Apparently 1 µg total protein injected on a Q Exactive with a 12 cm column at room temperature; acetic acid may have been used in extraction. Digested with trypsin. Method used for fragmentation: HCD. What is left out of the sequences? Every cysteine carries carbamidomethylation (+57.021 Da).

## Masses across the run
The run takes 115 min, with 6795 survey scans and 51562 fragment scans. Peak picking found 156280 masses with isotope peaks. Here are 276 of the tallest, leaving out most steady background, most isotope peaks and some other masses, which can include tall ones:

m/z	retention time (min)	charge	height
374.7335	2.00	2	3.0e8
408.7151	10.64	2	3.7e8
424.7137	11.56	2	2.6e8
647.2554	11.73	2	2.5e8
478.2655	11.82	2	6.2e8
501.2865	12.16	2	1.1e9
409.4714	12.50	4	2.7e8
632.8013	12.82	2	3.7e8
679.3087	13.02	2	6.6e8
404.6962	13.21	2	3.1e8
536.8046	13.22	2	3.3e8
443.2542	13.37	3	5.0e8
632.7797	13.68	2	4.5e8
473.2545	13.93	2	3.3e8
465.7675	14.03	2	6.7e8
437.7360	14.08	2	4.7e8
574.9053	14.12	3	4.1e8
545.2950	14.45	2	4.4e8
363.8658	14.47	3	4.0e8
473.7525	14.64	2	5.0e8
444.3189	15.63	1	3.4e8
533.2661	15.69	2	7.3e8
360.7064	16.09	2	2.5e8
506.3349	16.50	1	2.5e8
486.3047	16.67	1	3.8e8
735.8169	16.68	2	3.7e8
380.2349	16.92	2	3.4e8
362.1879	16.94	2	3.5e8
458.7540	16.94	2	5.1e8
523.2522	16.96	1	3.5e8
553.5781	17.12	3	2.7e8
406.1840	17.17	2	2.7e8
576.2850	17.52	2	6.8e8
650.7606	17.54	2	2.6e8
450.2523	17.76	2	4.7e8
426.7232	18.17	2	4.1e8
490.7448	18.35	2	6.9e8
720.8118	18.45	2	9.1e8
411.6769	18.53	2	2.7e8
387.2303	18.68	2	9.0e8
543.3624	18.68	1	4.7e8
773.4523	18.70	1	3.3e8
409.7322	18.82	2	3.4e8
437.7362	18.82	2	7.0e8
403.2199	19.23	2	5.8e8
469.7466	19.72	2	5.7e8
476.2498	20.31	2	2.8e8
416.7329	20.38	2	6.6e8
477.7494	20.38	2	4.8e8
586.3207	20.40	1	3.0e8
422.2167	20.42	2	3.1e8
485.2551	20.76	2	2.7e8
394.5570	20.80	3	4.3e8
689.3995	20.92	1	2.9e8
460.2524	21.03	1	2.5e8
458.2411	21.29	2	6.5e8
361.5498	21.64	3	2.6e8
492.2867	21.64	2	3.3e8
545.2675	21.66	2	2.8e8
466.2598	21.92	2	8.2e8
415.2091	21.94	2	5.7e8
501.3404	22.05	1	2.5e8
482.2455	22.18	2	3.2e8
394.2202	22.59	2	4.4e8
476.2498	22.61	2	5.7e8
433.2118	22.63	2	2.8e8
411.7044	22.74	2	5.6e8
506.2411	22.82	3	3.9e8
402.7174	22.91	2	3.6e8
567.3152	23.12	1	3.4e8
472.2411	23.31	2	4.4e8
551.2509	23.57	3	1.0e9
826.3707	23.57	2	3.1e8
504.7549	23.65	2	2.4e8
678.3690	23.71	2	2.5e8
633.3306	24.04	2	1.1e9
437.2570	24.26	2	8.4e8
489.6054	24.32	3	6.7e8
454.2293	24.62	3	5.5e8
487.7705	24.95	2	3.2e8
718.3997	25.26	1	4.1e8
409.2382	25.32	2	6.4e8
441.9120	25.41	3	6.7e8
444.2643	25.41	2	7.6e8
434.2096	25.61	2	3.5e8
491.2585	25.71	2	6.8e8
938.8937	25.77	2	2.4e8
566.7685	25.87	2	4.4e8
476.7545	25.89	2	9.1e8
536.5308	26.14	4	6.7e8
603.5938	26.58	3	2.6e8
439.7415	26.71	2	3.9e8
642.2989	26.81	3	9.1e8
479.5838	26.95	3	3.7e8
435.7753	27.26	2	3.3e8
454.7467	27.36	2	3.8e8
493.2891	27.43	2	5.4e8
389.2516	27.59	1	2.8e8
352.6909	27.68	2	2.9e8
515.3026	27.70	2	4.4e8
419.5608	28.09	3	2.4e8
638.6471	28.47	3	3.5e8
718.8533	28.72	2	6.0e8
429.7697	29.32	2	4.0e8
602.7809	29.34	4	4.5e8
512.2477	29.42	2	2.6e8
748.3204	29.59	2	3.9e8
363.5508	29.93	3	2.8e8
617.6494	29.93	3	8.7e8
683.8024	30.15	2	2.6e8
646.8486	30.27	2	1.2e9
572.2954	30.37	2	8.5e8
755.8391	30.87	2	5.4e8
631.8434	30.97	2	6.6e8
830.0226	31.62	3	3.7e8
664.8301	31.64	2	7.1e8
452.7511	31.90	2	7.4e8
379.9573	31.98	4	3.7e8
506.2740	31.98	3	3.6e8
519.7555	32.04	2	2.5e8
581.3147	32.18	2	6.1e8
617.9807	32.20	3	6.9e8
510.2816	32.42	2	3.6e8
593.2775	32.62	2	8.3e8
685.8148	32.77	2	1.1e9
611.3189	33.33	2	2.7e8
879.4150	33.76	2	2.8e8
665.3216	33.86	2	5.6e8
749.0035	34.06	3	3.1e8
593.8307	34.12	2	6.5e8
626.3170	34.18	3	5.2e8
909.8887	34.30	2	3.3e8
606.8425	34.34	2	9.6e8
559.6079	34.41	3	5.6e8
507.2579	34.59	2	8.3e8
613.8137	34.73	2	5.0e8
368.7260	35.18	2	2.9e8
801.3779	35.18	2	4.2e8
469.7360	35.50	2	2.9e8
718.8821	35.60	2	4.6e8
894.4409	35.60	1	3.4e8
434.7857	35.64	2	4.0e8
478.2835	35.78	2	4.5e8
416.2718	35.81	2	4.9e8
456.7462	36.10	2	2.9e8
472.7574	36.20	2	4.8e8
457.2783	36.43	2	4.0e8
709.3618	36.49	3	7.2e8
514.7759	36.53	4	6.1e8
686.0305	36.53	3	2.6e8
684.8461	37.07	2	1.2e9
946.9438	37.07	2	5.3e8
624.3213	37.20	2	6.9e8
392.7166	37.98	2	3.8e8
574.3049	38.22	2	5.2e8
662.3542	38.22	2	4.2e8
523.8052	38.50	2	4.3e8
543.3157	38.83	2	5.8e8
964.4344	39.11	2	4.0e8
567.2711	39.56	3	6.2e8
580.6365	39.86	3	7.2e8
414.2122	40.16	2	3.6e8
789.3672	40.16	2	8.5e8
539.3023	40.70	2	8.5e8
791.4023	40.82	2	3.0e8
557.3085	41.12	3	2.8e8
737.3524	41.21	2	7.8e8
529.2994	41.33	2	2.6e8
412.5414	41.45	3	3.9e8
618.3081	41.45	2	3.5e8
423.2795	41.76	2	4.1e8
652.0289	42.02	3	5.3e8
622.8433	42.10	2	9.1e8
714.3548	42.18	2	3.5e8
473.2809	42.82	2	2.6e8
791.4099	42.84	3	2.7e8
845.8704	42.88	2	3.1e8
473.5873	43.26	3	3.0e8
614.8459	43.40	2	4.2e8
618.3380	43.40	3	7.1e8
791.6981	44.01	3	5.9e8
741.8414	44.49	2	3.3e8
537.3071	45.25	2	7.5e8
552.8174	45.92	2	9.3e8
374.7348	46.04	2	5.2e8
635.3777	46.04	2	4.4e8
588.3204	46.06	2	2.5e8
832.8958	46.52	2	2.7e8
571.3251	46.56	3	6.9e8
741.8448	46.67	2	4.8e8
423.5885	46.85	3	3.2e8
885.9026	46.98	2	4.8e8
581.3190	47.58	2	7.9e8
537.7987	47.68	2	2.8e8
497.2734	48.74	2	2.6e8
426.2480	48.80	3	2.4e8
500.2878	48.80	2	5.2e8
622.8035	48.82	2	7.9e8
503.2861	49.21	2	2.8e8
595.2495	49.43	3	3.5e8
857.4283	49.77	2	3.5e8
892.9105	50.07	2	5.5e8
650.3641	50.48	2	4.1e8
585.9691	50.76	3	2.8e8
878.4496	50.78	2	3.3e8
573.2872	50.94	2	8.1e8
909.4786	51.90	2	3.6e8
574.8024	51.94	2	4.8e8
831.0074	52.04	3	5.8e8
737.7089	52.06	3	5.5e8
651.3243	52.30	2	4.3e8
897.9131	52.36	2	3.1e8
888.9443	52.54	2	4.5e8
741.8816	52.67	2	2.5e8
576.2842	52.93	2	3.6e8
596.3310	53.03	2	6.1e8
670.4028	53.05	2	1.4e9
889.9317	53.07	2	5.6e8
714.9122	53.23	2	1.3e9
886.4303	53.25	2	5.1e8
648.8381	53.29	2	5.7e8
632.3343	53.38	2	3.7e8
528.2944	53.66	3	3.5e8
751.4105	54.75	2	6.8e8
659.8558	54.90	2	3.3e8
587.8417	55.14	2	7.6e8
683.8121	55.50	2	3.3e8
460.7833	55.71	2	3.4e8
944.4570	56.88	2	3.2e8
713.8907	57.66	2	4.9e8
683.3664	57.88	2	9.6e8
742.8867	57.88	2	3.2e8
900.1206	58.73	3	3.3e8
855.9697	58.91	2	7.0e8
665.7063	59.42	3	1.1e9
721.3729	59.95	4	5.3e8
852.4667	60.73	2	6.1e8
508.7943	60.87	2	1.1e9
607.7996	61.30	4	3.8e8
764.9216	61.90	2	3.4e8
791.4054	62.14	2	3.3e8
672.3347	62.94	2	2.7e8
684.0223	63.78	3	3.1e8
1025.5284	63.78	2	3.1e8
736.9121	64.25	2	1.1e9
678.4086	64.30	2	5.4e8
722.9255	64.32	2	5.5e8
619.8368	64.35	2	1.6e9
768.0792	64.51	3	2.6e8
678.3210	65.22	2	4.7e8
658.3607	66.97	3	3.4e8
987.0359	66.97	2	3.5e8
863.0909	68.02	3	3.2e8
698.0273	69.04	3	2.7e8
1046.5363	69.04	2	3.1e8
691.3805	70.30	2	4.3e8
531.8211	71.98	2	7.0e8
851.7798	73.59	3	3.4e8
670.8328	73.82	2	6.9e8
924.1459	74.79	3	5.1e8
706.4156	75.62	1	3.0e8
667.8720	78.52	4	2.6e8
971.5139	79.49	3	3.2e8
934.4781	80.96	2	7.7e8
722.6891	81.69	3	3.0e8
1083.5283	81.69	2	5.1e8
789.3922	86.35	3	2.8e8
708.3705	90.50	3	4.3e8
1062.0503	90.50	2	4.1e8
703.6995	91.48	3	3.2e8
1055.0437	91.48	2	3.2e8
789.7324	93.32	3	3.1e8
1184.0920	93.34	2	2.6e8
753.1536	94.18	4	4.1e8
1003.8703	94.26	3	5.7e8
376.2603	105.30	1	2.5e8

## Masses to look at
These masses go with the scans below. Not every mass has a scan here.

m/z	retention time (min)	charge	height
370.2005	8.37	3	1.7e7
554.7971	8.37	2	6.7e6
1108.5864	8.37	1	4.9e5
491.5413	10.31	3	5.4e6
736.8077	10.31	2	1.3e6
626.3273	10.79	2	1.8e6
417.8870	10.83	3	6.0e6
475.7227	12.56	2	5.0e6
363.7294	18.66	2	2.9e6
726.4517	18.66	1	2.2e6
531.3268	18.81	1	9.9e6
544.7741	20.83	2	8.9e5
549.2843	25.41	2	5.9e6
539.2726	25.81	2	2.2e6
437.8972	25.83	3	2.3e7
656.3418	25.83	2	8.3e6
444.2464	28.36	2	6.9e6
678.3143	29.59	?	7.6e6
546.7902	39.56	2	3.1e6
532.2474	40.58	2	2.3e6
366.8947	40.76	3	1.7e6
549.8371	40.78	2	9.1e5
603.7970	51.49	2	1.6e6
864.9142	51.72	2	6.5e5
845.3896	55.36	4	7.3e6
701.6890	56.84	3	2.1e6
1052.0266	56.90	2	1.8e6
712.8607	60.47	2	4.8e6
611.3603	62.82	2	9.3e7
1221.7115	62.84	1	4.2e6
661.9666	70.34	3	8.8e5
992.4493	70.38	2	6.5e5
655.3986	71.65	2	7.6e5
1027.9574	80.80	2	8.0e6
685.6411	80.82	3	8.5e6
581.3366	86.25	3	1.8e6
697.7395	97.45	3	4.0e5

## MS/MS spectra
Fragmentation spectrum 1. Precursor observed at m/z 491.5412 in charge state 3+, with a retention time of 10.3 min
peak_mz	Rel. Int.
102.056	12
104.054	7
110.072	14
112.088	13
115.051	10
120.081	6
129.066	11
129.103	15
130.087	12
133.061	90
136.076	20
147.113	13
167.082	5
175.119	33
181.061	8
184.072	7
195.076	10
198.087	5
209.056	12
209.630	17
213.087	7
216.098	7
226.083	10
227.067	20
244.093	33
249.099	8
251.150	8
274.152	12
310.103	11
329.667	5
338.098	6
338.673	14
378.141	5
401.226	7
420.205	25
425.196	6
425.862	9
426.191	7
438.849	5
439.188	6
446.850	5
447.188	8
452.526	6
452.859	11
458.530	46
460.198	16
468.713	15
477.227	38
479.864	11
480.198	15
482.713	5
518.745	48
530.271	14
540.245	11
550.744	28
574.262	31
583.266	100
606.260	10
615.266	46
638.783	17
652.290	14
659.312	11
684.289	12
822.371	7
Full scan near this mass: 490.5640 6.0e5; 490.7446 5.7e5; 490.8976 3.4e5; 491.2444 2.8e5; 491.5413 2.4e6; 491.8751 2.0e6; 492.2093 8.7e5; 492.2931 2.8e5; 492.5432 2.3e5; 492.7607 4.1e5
Explained peaks: 175.119 [y1] | 209.630 [y3++] | 274.152 [y4++] | 338.673 [y5++] | 420.205 [y6++] | 477.227 [y7++] | 550.744 [y8++] | 615.266 [y9++] | 244.093 [b2] | 401.226 [y3-NH3] | 530.271 [y4-NH3] | 659.312 [y5-NH3] | 329.667 [y5-H2O++] | 822.371 [y6-NH3] | 468.713 [y7-NH3++] | 518.745 [y8-CH4SO++] | 583.266 [y9-CH4SO++] | 606.260 [y9-H2O++] | 226.083 [b2-H2O] | 227.067 [b2-NH3] | 216.098 [a2] | 102.056 [Imm-E] | 104.054 [Imm-M] | 112.088 [Imm-R-NH3] | 136.076 [Imm-Y]
Rank 1: DQEM(ox)NYEESRR
P(correct): 0.99

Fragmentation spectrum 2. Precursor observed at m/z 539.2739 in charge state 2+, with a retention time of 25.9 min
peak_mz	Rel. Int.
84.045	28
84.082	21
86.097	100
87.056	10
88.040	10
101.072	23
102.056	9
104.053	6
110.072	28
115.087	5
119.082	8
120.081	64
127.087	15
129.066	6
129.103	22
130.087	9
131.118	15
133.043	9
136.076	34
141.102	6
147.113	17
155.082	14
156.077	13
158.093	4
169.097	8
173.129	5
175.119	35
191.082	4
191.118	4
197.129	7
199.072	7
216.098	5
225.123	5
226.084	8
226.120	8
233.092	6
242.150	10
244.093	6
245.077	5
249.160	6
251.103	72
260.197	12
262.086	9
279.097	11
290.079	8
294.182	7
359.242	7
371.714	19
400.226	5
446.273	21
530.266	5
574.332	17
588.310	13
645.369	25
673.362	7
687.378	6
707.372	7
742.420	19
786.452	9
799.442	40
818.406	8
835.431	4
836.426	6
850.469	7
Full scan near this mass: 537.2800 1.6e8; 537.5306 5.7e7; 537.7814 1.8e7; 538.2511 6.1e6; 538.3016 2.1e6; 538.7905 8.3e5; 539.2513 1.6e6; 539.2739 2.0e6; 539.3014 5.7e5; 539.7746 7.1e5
Explained peaks: 175.119 [y1] | 359.242 [y3] | 446.273 [y4] | 574.332 [y5] | 645.369 [y6] | 742.420 [y7] | 371.714 [y7++] | 799.442 [y8] | 400.226 [y8++] | 279.097 [b2] | 158.093 [y1-NH3] | 88.040 [a1] | 251.103 [a2] | 530.266 [precursor-H2O++] | 127.087 [internal GP-CO] | 141.102 [internal PA-CO] | 155.082 [internal GP] | 169.097 [internal PA] | 216.098 [internal QS] | 226.120 [internal GPA] | 84.045 [Imm-Q-NH3] | 86.097 [Imm-L/I] | 101.072 [Imm-Q] | 136.076 [Imm-Y]
Rank 1: DYGPAQSALR
P(correct): 0.99

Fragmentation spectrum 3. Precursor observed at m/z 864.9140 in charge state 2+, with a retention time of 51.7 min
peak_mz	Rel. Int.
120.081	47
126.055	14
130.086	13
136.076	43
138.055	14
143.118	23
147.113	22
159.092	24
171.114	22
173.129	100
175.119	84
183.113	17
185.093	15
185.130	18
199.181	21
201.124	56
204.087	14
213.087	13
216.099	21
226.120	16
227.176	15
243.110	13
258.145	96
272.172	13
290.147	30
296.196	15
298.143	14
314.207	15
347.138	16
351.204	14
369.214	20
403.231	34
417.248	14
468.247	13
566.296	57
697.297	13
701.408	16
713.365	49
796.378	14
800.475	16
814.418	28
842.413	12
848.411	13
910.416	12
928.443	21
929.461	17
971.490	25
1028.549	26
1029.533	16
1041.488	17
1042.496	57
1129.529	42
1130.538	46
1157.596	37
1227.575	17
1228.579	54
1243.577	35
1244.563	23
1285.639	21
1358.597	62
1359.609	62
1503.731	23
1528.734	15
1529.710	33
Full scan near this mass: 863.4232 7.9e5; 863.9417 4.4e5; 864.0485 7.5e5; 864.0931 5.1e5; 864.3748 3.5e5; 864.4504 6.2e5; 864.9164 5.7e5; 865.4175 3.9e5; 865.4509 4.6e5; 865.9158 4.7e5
Explained peaks: 175.119 [y1] | 290.147 [y2] | 403.231 [y3] | 566.296 [y4] | 713.365 [y5] | 814.418 [y6] | 1042.496 [y8] | 1129.529 [y9] | 1243.577 [y10] | 1358.597 [y11] | 201.124 [b2] | 258.145 [b3] | 183.113 [b2-H2O] | 468.247 [b5-H2O] | 173.129 [a2] | 143.118 [internal LG-CO] | 171.114 [internal LG] | 216.099 [internal NT] | 120.081 [Imm-F] | 136.076 [Imm-Y] | 1130.538 [y9 iso1] | 1359.609 [y11 iso1]
Rank 1: SLGLDNSNNTFYLDR
P(correct): 0.99

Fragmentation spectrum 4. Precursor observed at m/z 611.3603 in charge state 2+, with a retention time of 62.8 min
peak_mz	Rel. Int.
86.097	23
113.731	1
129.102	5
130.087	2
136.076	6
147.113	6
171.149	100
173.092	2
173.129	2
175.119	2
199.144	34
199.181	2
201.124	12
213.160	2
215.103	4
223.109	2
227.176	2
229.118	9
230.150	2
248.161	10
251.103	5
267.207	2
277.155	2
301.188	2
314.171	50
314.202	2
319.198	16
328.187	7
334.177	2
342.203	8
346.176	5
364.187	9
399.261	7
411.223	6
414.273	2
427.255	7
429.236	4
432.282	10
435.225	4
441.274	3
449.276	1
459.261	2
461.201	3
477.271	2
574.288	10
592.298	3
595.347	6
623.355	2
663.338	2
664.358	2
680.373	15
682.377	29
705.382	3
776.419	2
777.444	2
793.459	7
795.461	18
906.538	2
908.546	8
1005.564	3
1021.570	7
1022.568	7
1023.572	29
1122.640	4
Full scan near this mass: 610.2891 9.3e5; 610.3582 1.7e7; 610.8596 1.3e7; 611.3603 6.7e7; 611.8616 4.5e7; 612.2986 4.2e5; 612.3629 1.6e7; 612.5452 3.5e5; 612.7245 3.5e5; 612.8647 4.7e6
Explained peaks: 147.113 [y1] | 248.161 [y2] | 319.198 [y3] | 432.282 [y4] | 595.347 [y5] | 682.377 [y6] | 795.461 [y7] | 908.546 [y8] | 1023.572 [y9] | 1122.640 [y10] | 199.144 [b2] | 314.171 [b3] | 427.255 [b4] | 129.102 [y1-H2O] | 130.087 [y1-NH3] | 230.150 [y2-H2O] | 301.188 [y3-H2O] | 414.273 [y4-H2O] | 777.444 [y7-H2O] | 1005.564 [y9-H2O] | 171.149 [a2] | 399.261 [a4] | 173.092 [internal AT] | 173.129 [internal IS-CO] | 199.181 [internal LI-CO] | 201.124 [internal IS] | 215.103 [internal VD] | 223.109 [internal SY-CO] | 227.176 [internal LI] | 229.118 [internal DL] | 251.103 [internal SY] | 277.155 [internal YI] | 328.187 [internal VDL] | 342.203 [internal DLI] | 346.176 [internal ISY-H2O] | 364.187 [internal ISY] | 429.236 [internal DLIS] | 435.225 [internal SYIA] | 441.274 [internal VDLI] | 477.271 [internal LISY] | 86.097 [Imm-L/I] | 136.076 [Imm-Y]
Rank 1: VVDLISYIATK
P(correct): 0.99

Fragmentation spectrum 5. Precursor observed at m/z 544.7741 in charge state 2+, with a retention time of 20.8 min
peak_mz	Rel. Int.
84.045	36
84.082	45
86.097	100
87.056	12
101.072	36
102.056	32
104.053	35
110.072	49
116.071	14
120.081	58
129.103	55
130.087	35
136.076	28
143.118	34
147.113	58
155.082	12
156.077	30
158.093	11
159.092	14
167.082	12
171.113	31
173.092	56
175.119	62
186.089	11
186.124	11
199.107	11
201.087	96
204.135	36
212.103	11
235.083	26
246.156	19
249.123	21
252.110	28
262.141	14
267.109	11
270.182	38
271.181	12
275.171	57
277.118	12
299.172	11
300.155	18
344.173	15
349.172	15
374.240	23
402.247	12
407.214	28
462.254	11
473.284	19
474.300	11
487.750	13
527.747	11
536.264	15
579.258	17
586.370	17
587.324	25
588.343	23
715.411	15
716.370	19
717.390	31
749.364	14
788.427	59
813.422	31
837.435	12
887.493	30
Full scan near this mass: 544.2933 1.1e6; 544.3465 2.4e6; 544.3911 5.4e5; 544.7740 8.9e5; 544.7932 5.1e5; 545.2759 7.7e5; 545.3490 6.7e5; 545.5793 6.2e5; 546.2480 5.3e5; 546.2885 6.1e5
Explained peaks: 147.113 [y1] | 262.141 [y2] | 349.172 [y3] | 462.254 [y4] | 837.435 [y7] | 487.750 [y8++] | 252.110 [b2] | 129.103 [y1-H2O] | 130.087 [y1-NH3] | 235.083 [b2-NH3] | 87.056 [a1] | 536.264 [precursor-NH3++] | 84.045 [Imm-E-H2O] | 84.082 [Imm-K-NH3] | 86.097 [Imm-L/I] | 102.056 [Imm-E] | 110.072 [Imm-H] | 120.081 [Imm-F]
Rank 1: NHEFVLSDK
P(correct): 0.99
Likely interfering peptide: AEVAENSLVR (2+), giving 175.119 [y1] | 201.087 [b2] | 300.155 [b3] | 588.343 [y5] | 717.390 [y6] | 788.427 [y7] | 887.493 [y8]

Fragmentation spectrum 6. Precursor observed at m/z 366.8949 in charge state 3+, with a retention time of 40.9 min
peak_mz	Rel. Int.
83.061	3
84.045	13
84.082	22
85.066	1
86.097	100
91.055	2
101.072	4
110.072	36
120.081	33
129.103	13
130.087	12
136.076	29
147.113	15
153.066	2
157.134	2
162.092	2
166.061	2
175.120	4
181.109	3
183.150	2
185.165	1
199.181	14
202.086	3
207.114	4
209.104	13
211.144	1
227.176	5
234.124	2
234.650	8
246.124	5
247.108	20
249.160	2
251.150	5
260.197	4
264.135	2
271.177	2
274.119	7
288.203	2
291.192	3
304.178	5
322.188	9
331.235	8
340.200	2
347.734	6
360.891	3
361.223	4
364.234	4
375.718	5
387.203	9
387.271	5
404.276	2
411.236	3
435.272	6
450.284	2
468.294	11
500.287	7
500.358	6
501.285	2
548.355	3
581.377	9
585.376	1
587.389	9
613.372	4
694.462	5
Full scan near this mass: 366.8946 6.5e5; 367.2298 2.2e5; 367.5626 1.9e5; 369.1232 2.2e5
Explained peaks: 147.113 [y1] | 260.197 [y2] | 331.235 [y3] | 468.294 [y4] | 234.650 [y4++] | 581.377 [y5] | 291.192 [y5++] | 694.462 [y6] | 347.734 [y6++] | 404.276 [y7++] | 129.103 [y1-H2O] | 130.087 [y1-NH3] | 450.284 [y4-H2O] | 274.119 [b2-H2O] | 387.203 [b3-H2O] | 500.287 [b4-H2O] | 613.372 [b5-H2O] | 375.718 [b6-H2O++] | 411.236 [b7-H2O++] | 101.072 [a1] | 264.135 [a2] | 360.891 [precursor-H2O+++] | 181.109 [internal HA-CO] | 199.181 [internal LL-CO] | 209.104 [internal HA] | 227.176 [internal LL] | 251.150 [internal LH] | 322.188 [internal LHA] | 364.234 [internal LLH] | 435.272 [internal LLHA] | 84.045 [Imm-Q-NH3] | 84.082 [Imm-K-NH3] | 86.097 [Imm-L/I] | 110.072 [Imm-H] | 136.076 [Imm-Y]
Rank 1: QYLLLHALK
P(correct): 0.99

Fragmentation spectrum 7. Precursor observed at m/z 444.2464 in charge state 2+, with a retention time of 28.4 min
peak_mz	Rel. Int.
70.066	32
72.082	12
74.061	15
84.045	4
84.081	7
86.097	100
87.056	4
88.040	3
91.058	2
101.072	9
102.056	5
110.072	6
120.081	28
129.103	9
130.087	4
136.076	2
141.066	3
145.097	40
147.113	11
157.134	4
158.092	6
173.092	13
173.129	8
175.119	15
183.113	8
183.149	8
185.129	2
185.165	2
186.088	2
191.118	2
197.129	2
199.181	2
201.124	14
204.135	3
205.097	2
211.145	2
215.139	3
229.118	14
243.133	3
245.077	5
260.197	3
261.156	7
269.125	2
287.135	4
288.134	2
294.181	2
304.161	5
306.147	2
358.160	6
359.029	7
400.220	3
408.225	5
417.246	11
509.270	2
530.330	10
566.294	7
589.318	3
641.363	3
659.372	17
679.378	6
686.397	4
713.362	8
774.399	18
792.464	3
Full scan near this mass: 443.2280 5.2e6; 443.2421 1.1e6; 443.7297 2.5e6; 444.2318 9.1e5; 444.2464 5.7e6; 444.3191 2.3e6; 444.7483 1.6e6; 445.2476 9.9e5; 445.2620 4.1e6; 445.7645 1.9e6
Explained peaks: 175.119 [y1] | 304.161 [y2] | 417.246 [y3] | 530.330 [y4] | 659.372 [y5] | 774.399 [y6] | 229.118 [b2] | 358.160 [b3] | 158.092 [y1-NH3] | 287.135 [y2-NH3] | 400.220 [y3-NH3] | 641.363 [y5-H2O] | 201.124 [a2] | 215.139 [internal EI-CO] | 243.133 [internal EI] | 245.077 [internal DE] | 84.045 [Imm-E-H2O] | 86.097 [Imm-L/I] | 88.040 [Imm-D] | 102.056 [Imm-E]
Rank 1: LDEILER
P(correct): 0.99

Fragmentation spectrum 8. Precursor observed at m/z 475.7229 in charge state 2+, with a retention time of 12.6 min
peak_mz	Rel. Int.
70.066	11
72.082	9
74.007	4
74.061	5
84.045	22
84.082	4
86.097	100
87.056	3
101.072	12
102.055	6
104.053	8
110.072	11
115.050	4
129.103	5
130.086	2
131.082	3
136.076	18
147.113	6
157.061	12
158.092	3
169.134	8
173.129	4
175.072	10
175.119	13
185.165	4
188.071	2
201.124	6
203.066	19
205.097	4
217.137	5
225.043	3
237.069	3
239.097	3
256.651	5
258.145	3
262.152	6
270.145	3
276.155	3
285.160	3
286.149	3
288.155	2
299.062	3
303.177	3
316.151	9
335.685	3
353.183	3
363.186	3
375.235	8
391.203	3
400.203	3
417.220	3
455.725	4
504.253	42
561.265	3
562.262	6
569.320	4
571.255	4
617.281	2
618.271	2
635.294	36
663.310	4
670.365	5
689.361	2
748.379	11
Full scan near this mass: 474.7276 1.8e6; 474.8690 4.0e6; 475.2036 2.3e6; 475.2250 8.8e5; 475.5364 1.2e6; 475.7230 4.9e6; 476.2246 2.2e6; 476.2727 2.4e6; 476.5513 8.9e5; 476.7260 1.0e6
Explained peaks: 175.119 [y1] | 303.177 [y2] | 417.220 [y3] | 504.253 [y4] | 635.294 [y5] | 748.379 [y6] | 203.066 [b2] | 316.151 [b3] | 158.092 [y1-NH3] | 286.149 [y2-NH3] | 617.281 [y5-H2O] | 618.271 [y5-NH3] | 175.072 [a2] | 288.155 [a3] | 84.045 [Imm-Q-NH3] | 86.097 [Imm-L/I] | 87.056 [Imm-N] | 101.072 [Imm-Q] | 104.053 [Imm-M]
Rank 1: SDLMSNQR
P(correct): 0.99

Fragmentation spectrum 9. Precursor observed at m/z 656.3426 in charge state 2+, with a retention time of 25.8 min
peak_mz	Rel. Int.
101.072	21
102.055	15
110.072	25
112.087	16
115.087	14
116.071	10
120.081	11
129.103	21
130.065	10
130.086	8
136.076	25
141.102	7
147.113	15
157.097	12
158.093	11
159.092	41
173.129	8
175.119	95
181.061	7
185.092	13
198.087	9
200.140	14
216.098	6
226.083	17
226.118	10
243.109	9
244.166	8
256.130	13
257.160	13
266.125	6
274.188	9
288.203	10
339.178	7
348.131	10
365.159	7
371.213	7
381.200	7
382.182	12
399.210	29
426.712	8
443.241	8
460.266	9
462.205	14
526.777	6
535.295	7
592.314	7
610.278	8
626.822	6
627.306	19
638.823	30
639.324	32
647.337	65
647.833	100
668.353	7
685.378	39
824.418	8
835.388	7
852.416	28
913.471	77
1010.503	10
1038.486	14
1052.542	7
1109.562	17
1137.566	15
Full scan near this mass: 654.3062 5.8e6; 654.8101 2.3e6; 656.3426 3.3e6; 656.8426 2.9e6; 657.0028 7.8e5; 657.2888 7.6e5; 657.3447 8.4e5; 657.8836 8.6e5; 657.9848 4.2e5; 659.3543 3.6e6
Explained peaks: 175.119 [y1] | 274.188 [y2] | 460.266 [y3] | 685.378 [y5] | 913.471 [y7] | 535.295 [y8++] | 592.314 [y9++] | 243.109 [b2] | 399.210 [b3] | 627.306 [b5] | 852.416 [b7] | 426.712 [b7++] | 1038.486 [b8] | 1137.566 [b9] | 158.093 [y1-NH3] | 257.160 [y2-NH3] | 443.241 [y3-NH3] | 668.353 [y5-NH3] | 1052.542 [y8-NH3] | 526.777 [y8-NH3++] | 226.083 [b2-NH3] | 381.200 [b3-H2O] | 382.182 [b3-NH3] | 610.278 [b5-NH3] | 835.388 [b7-NH3] | 101.072 [a1] | 371.213 [a3] | 824.418 [a7] | 1010.503 [a8] | 1109.562 [a9] | 647.337 [precursor-H2O++] | 647.833 [precursor-NH3++] | 226.118 [internal PQ] | 112.087 [Imm-R-NH3] | 159.092 [Imm-W]
Rank 1: QNRPMPQWVR
P(correct): 0.99

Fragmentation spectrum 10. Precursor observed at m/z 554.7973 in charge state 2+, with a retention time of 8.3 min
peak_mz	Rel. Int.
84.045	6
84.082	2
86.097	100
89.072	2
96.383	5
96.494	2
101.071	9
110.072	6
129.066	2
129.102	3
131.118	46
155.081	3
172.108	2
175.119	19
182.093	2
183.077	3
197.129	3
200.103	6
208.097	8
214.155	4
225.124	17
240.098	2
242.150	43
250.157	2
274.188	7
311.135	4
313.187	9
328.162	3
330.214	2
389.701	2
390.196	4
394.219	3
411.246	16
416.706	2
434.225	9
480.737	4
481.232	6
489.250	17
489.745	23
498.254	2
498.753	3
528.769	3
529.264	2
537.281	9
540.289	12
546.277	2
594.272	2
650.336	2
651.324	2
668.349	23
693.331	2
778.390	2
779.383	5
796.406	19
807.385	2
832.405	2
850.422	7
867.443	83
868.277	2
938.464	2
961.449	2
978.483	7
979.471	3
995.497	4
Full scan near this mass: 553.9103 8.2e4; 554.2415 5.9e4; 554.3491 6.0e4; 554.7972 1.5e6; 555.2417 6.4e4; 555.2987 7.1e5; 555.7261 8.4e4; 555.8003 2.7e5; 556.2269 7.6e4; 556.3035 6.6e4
Explained peaks: 175.119 [y1] | 274.188 [y2] | 411.246 [y3] | 540.289 [y4] | 668.349 [y5] | 796.406 [y6] | 867.443 [y7] | 434.225 [y7++] | 995.497 [y8] | 498.254 [y8++] | 242.150 [b2] | 313.187 [b3] | 394.219 [y3-NH3] | 650.336 [y5-H2O] | 651.324 [y5-NH3] | 778.390 [y6-H2O] | 779.383 [y6-NH3] | 389.701 [y6-H2O++] | 390.196 [y6-NH3++] | 850.422 [y7-NH3] | 978.483 [y8-NH3] | 489.250 [y8-H2O++] | 489.745 [y8-NH3++] | 225.124 [b2-NH3] | 214.155 [a2] | 172.108 [internal QA-CO] | 200.103 [internal QA] | 328.162 [internal QAQ] | 84.045 [Imm-E-H2O] | 86.097 [Imm-L/I] | 101.071 [Imm-Q] | 110.072 [Imm-H]
Rank 1: LQAQQEHVR
P(correct): 0.99

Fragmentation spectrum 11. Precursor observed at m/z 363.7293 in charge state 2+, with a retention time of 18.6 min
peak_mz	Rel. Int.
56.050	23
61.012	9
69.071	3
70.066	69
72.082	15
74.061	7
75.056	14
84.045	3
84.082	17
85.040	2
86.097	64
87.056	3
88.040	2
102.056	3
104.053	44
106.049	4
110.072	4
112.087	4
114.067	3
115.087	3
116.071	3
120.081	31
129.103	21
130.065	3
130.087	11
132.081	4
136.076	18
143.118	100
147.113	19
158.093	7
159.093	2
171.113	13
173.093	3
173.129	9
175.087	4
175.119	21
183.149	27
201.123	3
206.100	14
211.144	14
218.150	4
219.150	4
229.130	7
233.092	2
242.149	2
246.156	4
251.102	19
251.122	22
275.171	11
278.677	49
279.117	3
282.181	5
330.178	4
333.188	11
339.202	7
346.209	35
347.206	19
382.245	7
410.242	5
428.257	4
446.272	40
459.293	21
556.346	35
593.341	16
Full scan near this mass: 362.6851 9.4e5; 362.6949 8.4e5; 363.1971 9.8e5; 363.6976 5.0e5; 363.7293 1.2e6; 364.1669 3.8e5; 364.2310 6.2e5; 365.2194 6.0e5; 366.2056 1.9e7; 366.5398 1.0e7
Explained peaks: 147.113 [y1] | 218.150 [y2] | 275.171 [y3] | 346.209 [y4] | 459.293 [y5] | 556.346 [y6] | 278.677 [y6++] | 171.113 [b2] | 129.103 [y1-H2O] | 130.087 [y1-NH3] | 201.123 [y2-NH3] | 143.118 [a2] | 183.149 [internal IP-CO] | 211.144 [internal IP] | 242.149 [internal LAG] | 282.181 [internal PLA] | 339.202 [internal PLAG] | 410.242 [internal PLAGA] | 70.066 [Imm-P] | 84.082 [Imm-K-NH3] | 86.097 [Imm-L/I]
Rank 1: GIPLAGAK
P(correct): 0.95

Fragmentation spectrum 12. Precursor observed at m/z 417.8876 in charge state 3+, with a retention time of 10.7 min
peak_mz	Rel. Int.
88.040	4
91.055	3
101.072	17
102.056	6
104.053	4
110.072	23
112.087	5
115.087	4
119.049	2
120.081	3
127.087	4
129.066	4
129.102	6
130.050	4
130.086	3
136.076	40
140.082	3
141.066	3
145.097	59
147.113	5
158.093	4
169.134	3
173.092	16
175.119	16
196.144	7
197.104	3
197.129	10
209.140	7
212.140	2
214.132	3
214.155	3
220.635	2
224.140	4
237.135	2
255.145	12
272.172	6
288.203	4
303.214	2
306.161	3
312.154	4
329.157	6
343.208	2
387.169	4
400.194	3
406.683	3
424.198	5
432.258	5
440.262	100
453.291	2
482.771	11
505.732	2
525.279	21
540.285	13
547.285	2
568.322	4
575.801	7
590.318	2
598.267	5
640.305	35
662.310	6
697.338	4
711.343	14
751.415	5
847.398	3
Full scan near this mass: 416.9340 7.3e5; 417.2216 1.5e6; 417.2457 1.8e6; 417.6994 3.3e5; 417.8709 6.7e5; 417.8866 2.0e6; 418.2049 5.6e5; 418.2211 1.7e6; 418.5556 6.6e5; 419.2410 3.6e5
Explained peaks: 175.119 [y1] | 272.172 [y2] | 343.208 [y3] | 440.262 [y4] | 220.635 [y4++] | 751.415 [y7] | 482.771 [y9++] | 540.285 [y10++] | 575.801 [y11++] | 173.092 [b2] | 158.093 [y1-NH3] | 255.145 [y2-NH3] | 145.097 [a2] | 169.134 [internal PV-CO] | 197.129 [internal PV] | 214.132 [internal GR] | 312.154 [internal PVD] | 329.157 [internal DGR] | 400.194 [internal ADGR] | 88.040 [Imm-D] | 112.087 [Imm-R-NH3]
Rank 1: TADGRPVDPAPR
P(correct): 0.99

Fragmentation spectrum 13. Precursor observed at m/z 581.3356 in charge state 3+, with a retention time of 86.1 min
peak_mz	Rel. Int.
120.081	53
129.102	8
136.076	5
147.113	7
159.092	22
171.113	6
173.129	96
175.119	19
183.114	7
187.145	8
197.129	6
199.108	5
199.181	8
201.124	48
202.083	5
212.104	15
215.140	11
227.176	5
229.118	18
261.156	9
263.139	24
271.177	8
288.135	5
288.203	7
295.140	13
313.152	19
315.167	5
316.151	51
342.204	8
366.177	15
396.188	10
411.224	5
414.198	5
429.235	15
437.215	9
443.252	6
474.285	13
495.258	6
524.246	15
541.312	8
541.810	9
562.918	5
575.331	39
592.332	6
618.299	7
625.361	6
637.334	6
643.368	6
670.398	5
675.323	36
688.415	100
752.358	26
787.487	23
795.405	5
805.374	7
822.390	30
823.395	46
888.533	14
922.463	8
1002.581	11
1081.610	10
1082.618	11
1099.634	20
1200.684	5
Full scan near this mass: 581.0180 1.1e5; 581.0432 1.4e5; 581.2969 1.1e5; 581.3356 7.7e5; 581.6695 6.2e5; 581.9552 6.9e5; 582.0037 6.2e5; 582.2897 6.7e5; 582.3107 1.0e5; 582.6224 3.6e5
Explained peaks: 175.119 [y1] | 288.203 [y2] | 474.285 [y3] | 575.331 [y4] | 688.415 [y5] | 787.487 [y6] | 888.533 [y7] | 1002.581 [y8] | 1099.634 [y9] | 1200.684 [y10] | 201.124 [b2] | 316.151 [b3] | 429.235 [b4] | 643.368 [b6] | 271.177 [y2-NH3] | 670.398 [y5-H2O] | 1081.610 [y9-H2O] | 541.312 [y9-H2O++] | 541.810 [y9-NH3++] | 592.332 [y10-NH3++] | 183.114 [b2-H2O] | 411.224 [b4-H2O] | 625.361 [b6-H2O] | 173.129 [a2] | 171.113 [internal TP-CO] | 187.145 [internal IT-CO] | 197.129 [internal IT-H2O] | 199.108 [internal TP] | 199.181 [internal LI-CO] | 212.104 [internal PN] | 215.140 [internal IT] | 227.176 [internal LI] | 288.135 [internal TW] | 295.140 [internal TPN-H2O] | 313.152 [internal TPN] | 315.167 [internal NTV] | 342.204 [internal LDL] | 414.198 [internal TPNT] | 443.252 [internal DLIT] | 159.092 [Imm-W] | 1082.618 [y9-H2O iso1]
Rank 1: SLDLITPNTVLTWIR
P(correct): 0.99
Likely interfering peptide: DLHASLDAVFGGNWNK (3+), giving 147.113 [y1] | 229.118 [b2] | 261.156 [y2] | 366.177 [b3] | 437.215 [b4] | 524.246 [b5] | 618.299 [y5] | 637.334 [b6] | 675.323 [y6] | 752.358 [b7] | 822.390 [y7] | 823.395 [b8] | 922.463 [b9]

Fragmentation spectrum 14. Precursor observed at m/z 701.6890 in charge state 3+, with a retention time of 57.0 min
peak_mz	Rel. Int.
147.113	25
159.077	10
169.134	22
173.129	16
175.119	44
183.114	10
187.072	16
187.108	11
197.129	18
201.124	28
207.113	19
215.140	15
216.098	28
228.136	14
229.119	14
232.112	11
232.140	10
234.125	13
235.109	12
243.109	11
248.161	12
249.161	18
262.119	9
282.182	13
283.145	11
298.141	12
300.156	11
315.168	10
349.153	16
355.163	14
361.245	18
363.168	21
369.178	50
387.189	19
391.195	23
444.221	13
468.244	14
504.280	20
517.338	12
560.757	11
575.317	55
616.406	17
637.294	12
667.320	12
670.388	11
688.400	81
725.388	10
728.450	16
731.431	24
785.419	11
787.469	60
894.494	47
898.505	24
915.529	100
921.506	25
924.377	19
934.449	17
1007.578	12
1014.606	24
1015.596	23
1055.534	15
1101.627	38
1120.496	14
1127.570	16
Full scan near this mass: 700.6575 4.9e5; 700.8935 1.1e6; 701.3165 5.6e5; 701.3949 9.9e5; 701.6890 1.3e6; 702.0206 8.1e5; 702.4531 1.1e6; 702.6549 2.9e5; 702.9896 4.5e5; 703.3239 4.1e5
Explained peaks: 147.113 [y1] | 248.161 [y2] | 361.245 [y3] | 517.338 [y5] | 616.406 [y6] | 731.431 [y7] | 894.494 [y8] | 1007.578 [y9] | 216.098 [b2] | 363.168 [b3]
Rank 1: TNFYAEQGGQIYDVGVLTK
P(correct): 0.99
Likely interfering peptide: ADLSVQVIALTDR (2+), giving 175.119 [y1] | 187.072 [b2] | 300.156 [b3] | 387.189 [b4] | 391.195 [y3] | 504.280 [y4] | 575.317 [y5] | 688.400 [y6] | 787.469 [y7] | 915.529 [y8] | 1101.627 [y10]

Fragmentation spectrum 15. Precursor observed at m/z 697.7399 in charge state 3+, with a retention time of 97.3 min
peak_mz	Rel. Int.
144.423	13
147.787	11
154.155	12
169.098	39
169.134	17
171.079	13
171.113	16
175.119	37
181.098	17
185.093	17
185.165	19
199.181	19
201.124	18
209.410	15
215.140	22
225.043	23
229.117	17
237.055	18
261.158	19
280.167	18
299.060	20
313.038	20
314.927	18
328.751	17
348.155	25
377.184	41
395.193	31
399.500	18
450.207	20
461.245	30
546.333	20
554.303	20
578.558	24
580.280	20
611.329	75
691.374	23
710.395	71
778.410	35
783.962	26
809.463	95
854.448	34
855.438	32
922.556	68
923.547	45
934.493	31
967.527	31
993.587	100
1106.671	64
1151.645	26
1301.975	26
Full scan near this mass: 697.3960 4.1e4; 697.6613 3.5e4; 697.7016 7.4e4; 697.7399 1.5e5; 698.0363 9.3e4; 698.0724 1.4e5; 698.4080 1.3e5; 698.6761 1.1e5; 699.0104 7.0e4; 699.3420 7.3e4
Explained peaks: 175.119 [y1] | 554.303 [y4] | 611.329 [y5] | 710.395 [y6] | 809.463 [y7] | 922.556 [y8] | 993.587 [y9] | 1106.671 [y10] | 783.962 [y14++] | 395.193 [b4-NH3] | 691.374 [b7-H2O] | 854.448 [b8-H2O] | 855.438 [b8-NH3] | 967.527 [b9-H2O] | 1151.645 [b11-H2O] | 185.093 [internal PS] | 201.124 [internal SI] | 348.155 [internal PSY]
Rank 1: QPVSIPSYLLAIVVGHLER
P(correct): 0.99

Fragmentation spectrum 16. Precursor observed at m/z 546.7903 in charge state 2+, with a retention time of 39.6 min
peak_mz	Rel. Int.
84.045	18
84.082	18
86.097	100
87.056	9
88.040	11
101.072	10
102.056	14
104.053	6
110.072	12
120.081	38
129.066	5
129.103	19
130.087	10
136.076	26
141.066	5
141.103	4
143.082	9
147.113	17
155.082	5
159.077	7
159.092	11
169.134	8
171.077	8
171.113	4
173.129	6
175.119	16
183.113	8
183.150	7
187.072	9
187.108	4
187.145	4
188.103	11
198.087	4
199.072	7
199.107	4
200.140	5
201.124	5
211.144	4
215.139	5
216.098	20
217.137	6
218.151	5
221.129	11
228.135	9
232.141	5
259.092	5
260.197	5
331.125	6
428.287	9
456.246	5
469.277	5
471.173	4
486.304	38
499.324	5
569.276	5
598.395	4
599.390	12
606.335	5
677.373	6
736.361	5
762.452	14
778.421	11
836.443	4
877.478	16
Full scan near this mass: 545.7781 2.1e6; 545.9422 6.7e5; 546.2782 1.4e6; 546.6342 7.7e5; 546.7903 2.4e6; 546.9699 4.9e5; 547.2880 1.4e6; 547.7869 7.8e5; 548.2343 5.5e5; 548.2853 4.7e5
Explained peaks: 175.119 [y1] | 486.304 [y4] | 599.390 [y5] | 762.452 [y6] | 877.478 [y7] | 216.098 [b2] | 331.125 [b3] | 469.277 [y4-NH3] | 198.087 [b2-H2O] | 199.072 [b2-NH3] | 87.056 [a1] | 188.103 [a2] | 171.113 [internal PT-CO] | 183.150 [internal IP-CO] | 187.145 [internal TL-CO] | 199.107 [internal PT] | 211.144 [internal IP] | 215.139 [internal TL] | 86.097 [Imm-L/I] | 88.040 [Imm-D] | 136.076 [Imm-Y]
Rank 1: NTDYIPTLR
P(correct): 0.99
Likely interfering peptide: KEPTPEEDLVAPLAK (3+), giving 147.113 [y1] | 218.151 [y2] | 428.287 [y4] | 456.246 [b4] | 499.324 [y5] | 598.395 [y6]

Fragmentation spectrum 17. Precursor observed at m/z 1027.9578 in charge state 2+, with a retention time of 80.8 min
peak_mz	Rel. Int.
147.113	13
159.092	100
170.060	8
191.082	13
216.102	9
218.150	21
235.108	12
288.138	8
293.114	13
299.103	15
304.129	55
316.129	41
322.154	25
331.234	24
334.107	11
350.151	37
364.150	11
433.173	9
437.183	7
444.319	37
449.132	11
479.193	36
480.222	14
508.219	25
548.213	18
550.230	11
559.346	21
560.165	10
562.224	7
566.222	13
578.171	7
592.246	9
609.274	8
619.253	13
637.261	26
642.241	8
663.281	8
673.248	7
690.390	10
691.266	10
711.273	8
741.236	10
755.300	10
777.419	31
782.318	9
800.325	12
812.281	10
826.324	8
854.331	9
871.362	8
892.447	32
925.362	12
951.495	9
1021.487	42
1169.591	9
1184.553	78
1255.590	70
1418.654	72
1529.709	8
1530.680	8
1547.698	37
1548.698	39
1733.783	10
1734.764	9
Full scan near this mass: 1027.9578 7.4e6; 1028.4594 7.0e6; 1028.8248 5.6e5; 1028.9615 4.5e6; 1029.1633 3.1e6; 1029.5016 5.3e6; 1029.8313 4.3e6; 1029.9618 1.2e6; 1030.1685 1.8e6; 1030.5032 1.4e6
Explained peaks: 147.113 [y1] | 218.150 [y2] | 331.234 [y3] | 444.319 [y4] | 559.346 [y5] | 690.390 [y6] | 777.419 [y7] | 892.447 [y8] | 1021.487 [y9] | 1184.553 [y10] | 1255.590 [y11] | 1418.654 [y12] | 1547.698 [y13] | 1733.783 [y14] | 508.219 [b4] | 637.261 [b5] | 800.325 [b6] | 871.362 [b7] | 1530.680 [y13-NH3] | 304.129 [b3-H2O] | 619.253 [b5-H2O] | 782.318 [b6-H2O] | 480.222 [a4] | 235.108 [internal YA] | 293.114 [internal EY] | 316.129 [internal WE] | 322.154 [internal YW-CO] | 334.107 [internal DSM] | 350.151 [internal YW] | 364.150 [internal EYA] | 437.183 [internal SYW] | 449.132 [internal DSMD] | 479.193 [internal YWE] | 550.230 [internal WEYA] | 566.222 [internal SYWE] | 159.092 [Imm-W] | 1548.698 [y13 iso1]
Rank 1: ASYWEYAYEDSMDLLAK
P(correct): 0.99

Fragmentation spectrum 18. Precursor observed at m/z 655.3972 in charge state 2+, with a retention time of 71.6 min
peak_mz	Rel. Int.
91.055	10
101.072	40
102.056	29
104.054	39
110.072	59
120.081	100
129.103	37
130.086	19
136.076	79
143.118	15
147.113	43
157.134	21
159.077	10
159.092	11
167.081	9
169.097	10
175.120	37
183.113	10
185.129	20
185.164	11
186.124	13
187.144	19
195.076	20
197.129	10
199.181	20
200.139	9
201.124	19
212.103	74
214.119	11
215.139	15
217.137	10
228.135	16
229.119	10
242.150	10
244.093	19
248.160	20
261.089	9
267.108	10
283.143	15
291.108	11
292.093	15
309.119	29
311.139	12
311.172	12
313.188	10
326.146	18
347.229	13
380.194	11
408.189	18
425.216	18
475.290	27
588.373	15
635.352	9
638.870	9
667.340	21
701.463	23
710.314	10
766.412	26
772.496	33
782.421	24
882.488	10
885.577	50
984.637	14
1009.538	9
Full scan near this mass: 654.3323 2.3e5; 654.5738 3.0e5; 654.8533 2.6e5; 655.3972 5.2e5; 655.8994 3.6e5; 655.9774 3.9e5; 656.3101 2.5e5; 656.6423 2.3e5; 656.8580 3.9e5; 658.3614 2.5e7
Explained peaks: 147.113 [y1] | 248.160 [y2] | 347.229 [y3] | 475.290 [y5] | 588.373 [y6] | 701.463 [y7] | 772.496 [y8] | 885.577 [y9] | 984.637 [y10] | 212.103 [b2] | 326.146 [b3] | 425.216 [b4] | 129.103 [y1-H2O] | 130.086 [y1-NH3] | 195.076 [b2-NH3] | 309.119 [b3-NH3] | 408.189 [b4-NH3] | 228.135 [internal GAV] | 242.150 [internal IGA] | 311.172 [internal PNV]
Rank 1: NPNVLALIGAVTK
P(correct): 0.99

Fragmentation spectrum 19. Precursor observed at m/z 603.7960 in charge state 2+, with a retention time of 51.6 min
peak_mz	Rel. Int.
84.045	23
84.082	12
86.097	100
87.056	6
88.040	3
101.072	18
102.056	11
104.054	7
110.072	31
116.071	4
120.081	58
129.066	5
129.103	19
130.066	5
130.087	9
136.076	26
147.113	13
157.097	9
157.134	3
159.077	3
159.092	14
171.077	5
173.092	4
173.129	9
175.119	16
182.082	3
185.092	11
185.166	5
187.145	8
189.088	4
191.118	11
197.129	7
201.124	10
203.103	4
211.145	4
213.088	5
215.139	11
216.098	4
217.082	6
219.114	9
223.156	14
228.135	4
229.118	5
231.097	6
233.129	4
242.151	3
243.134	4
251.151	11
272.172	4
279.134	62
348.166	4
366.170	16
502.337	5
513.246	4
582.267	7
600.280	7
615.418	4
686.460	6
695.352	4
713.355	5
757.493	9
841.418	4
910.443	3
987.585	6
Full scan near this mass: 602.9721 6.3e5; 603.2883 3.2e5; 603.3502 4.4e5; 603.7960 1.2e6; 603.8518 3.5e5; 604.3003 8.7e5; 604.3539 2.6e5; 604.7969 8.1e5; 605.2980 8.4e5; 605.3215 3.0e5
Explained peaks: 182.082 [y1] | 279.134 [y2] | 251.151 [b2] | 513.246 [b4] | 600.280 [b5] | 713.355 [b6] | 841.418 [b7] | 348.166 [b3-H2O] | 582.267 [b5-H2O] | 695.352 [b6-H2O] | 910.443 [b8-H2O] | 223.156 [a2] | 157.097 [internal SP-CO] | 173.129 [internal SL-CO] | 185.092 [internal SP] | 201.124 [internal SL] | 216.098 [internal QS] | 229.118 [internal ID] | 242.151 [internal LQ] | 84.045 [Imm-Q-NH3] | 86.097 [Imm-L/I] | 88.040 [Imm-D] | 101.072 [Imm-Q] | 110.072 [Imm-H] | 120.081 [Imm-F] | 136.076 [Imm-Y]
Rank 1: HIDFSLQSPY
P(correct): 0.99

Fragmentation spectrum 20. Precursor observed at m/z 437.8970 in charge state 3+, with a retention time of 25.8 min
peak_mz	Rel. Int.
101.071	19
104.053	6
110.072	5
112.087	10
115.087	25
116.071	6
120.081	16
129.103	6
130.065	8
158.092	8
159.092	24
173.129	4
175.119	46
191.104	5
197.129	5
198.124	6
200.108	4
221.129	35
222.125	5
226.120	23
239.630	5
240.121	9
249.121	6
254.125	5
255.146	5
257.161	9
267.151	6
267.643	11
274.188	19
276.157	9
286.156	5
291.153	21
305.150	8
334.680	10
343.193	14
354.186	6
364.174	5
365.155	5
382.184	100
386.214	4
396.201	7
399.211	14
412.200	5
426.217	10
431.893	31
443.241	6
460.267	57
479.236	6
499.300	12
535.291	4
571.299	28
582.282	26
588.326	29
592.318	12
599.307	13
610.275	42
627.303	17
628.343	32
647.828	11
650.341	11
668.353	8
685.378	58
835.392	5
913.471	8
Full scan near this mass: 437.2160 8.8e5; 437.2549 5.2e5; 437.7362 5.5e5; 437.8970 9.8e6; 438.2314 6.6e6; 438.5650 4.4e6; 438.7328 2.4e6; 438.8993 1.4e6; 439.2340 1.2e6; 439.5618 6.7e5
Same neutral mass as scan 9, in a different charge state and at about the same time. Recurring here: that scan's b5, y1, y2, y3, y5, y7, y8++ and y9++.
Explained peaks: 175.119 [y1] | 274.188 [y2] | 460.267 [y3] | 588.326 [y4] | 685.378 [y5] | 343.193 [y5++] | 913.471 [y7] | 535.291 [y8++] | 592.318 [y9++] | 399.211 [b3] | 200.108 [b3++] | 627.303 [b5] | 158.092 [y1-NH3] | 257.161 [y2-NH3] | 443.241 [y3-NH3] | 222.125 [y3-NH3++] | 571.299 [y4-NH3] | 286.156 [y4-NH3++] | 668.353 [y5-NH3] | 334.680 [y5-NH3++] | 382.184 [b3-NH3] | 191.104 [b3-H2O++] | 479.236 [b4-NH3] | 239.630 [b4-H2O++] | 240.121 [b4-NH3++] | 610.275 [b5-NH3] | 305.150 [b5-H2O++] | 835.392 [b7-NH3] | 101.071 [a1] | 599.307 [a5] | 431.893 [precursor-H2O+++] | 198.124 [internal PQ-CO] | 226.120 [internal PQ] | 412.200 [internal PQW] | 104.053 [Imm-M] | 112.087 [Imm-R-NH3] | 159.092 [Imm-W]
Rank 1: QNRPMPQWVR
P(correct): 0.99

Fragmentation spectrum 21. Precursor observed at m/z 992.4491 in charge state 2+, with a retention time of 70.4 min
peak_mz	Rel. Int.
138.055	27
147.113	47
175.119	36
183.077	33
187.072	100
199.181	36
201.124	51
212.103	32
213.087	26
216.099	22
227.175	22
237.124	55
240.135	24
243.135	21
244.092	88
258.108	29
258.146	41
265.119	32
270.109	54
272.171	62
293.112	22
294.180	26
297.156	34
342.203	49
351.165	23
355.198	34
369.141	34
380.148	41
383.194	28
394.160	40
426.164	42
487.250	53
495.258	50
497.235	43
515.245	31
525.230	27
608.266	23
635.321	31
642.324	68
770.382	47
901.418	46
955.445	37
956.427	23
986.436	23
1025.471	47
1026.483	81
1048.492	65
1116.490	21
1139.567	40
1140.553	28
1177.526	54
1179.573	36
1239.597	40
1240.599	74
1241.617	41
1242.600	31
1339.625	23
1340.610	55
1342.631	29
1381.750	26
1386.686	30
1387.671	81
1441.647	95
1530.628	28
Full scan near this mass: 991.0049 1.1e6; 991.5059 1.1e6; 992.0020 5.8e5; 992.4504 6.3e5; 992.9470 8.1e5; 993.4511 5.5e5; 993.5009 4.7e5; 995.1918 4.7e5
Explained peaks: 147.113 [y1] | 294.180 [y2] | 495.258 [y4] | 642.324 [y5] | 770.382 [y6] | 901.418 [y7] | 1048.492 [y8] | 1177.526 [y9] | 1340.610 [y10] | 1441.647 [y11] | 258.108 [b3] | 183.077 [b2-H2O] | 369.141 [b4-H2O] | 426.164 [b5-H2O] | 525.230 [b6-H2O] | 240.135 [internal GVT-H2O] | 244.092 [internal GEG] | 258.146 [internal GVT] | 394.160 [internal TYE]
Rank 1: EAGEGVTYEFMQFSNFK
P(correct): 0.99

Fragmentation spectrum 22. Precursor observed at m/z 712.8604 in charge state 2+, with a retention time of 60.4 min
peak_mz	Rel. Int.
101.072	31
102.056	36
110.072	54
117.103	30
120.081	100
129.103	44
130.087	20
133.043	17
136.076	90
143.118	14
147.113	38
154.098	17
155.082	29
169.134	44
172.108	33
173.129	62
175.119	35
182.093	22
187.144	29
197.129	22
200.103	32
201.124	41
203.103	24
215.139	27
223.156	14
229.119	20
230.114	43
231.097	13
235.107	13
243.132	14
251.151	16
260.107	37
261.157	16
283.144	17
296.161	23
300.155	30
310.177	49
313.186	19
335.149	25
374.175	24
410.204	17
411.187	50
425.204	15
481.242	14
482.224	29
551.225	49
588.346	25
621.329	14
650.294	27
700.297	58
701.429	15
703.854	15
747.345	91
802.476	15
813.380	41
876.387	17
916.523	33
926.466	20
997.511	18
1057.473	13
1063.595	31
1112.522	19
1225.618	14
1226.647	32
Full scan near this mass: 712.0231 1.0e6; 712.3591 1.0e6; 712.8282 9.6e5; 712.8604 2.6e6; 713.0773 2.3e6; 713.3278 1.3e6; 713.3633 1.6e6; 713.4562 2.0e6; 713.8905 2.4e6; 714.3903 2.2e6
Explained peaks: 147.113 [y1] | 310.177 [y2] | 425.204 [y3] | 700.297 [y6] | 813.380 [y7] | 926.466 [y8] | 997.511 [y9] | 1112.522 [y10] | 1225.618 [y11] | 200.103 [b2] | 313.186 [b3] | 129.103 [y1-H2O] | 130.087 [y1-NH3] | 182.093 [b2-H2O] | 296.161 [b3-NH3] | 410.204 [b4-H2O] | 411.187 [b4-NH3] | 481.242 [b5-H2O] | 482.224 [b5-NH3] | 101.072 [a1] | 172.108 [a2] | 703.854 [precursor-H2O++] | 300.155 [internal ALD] | 136.076 [Imm-Y]
Rank 1: QALDALIGSMDYK
P(correct): 0.99

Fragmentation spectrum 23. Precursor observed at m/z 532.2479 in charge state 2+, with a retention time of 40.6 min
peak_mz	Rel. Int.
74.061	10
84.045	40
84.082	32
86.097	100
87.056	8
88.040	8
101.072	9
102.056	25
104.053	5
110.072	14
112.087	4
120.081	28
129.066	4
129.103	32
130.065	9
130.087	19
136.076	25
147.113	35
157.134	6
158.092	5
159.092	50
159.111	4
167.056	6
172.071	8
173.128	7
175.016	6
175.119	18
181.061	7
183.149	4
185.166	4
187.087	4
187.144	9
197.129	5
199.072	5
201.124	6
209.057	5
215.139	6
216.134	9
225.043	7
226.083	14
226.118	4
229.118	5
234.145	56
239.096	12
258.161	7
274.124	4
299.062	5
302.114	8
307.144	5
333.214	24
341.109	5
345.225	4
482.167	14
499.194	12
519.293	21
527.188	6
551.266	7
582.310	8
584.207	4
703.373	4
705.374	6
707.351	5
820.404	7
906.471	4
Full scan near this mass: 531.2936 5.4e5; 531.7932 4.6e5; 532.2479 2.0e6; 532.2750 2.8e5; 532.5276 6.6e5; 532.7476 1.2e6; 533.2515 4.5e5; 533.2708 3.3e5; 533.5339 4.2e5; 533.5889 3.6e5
Explained peaks: 147.113 [y1] | 234.145 [y2] | 333.214 [y3] | 519.293 [y4] | 705.374 [y5] | 820.404 [y6] | 129.103 [y1-H2O] | 130.087 [y1-NH3] | 216.134 [y2-H2O] | 226.083 [b2-H2O] | 341.109 [b3-H2O] | 527.188 [b4-H2O] | 102.056 [a1] | 84.045 [Imm-E-H2O] | 84.082 [Imm-K-NH3] | 87.056 [Imm-N] | 88.040 [Imm-D] | 159.092 [Imm-W]
Rank 1: ENDWWVSK
P(correct): 0.99

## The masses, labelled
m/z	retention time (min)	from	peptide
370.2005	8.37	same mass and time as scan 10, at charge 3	LQAQQEHVR
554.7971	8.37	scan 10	LQAQQEHVR
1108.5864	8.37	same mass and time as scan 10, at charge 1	LQAQQEHVR
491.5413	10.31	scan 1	DQEM(ox)NYEESRR
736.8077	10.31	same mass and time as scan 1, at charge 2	DQEM(ox)NYEESRR
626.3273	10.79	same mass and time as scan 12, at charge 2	TADGRPVDPAPR
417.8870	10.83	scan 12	TADGRPVDPAPR
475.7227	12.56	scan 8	SDLMSNQR
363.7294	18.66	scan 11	GIPLAGAK
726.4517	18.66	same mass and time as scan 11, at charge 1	GIPLAGAK
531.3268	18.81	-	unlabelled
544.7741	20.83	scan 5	NHEFVLSDK
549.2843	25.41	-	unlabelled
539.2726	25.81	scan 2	DYGPAQSALR
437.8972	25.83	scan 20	QNRPMPQWVR
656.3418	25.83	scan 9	QNRPMPQWVR
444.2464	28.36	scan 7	LDEILER
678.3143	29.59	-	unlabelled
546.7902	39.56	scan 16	NTDYIPTLR
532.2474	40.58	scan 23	ENDWWVSK
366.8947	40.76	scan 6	QYLLLHALK
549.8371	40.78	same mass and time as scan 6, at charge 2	QYLLLHALK
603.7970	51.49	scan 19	HIDFSLQSPY
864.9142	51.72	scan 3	SLGLDNSNNTFYLDR
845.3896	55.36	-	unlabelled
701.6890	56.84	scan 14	TNFYAEQGGQIYDVGVLTK
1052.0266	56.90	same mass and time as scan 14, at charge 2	TNFYAEQGGQIYDVGVLTK
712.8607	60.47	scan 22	QALDALIGSMDYK
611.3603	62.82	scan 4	VVDLISYIATK
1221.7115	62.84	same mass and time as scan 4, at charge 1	VVDLISYIATK
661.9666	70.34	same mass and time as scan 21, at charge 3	EAGEGVTYEFMQFSNFK
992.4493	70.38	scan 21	EAGEGVTYEFMQFSNFK
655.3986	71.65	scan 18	NPNVLALIGAVTK
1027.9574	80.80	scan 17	ASYWEYAYEDSMDLLAK
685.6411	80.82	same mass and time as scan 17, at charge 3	ASYWEYAYEDSMDLLAK
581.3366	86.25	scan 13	SLDLITPNTVLTWIR
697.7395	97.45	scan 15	QPVSIPSYLLAIVVGHLER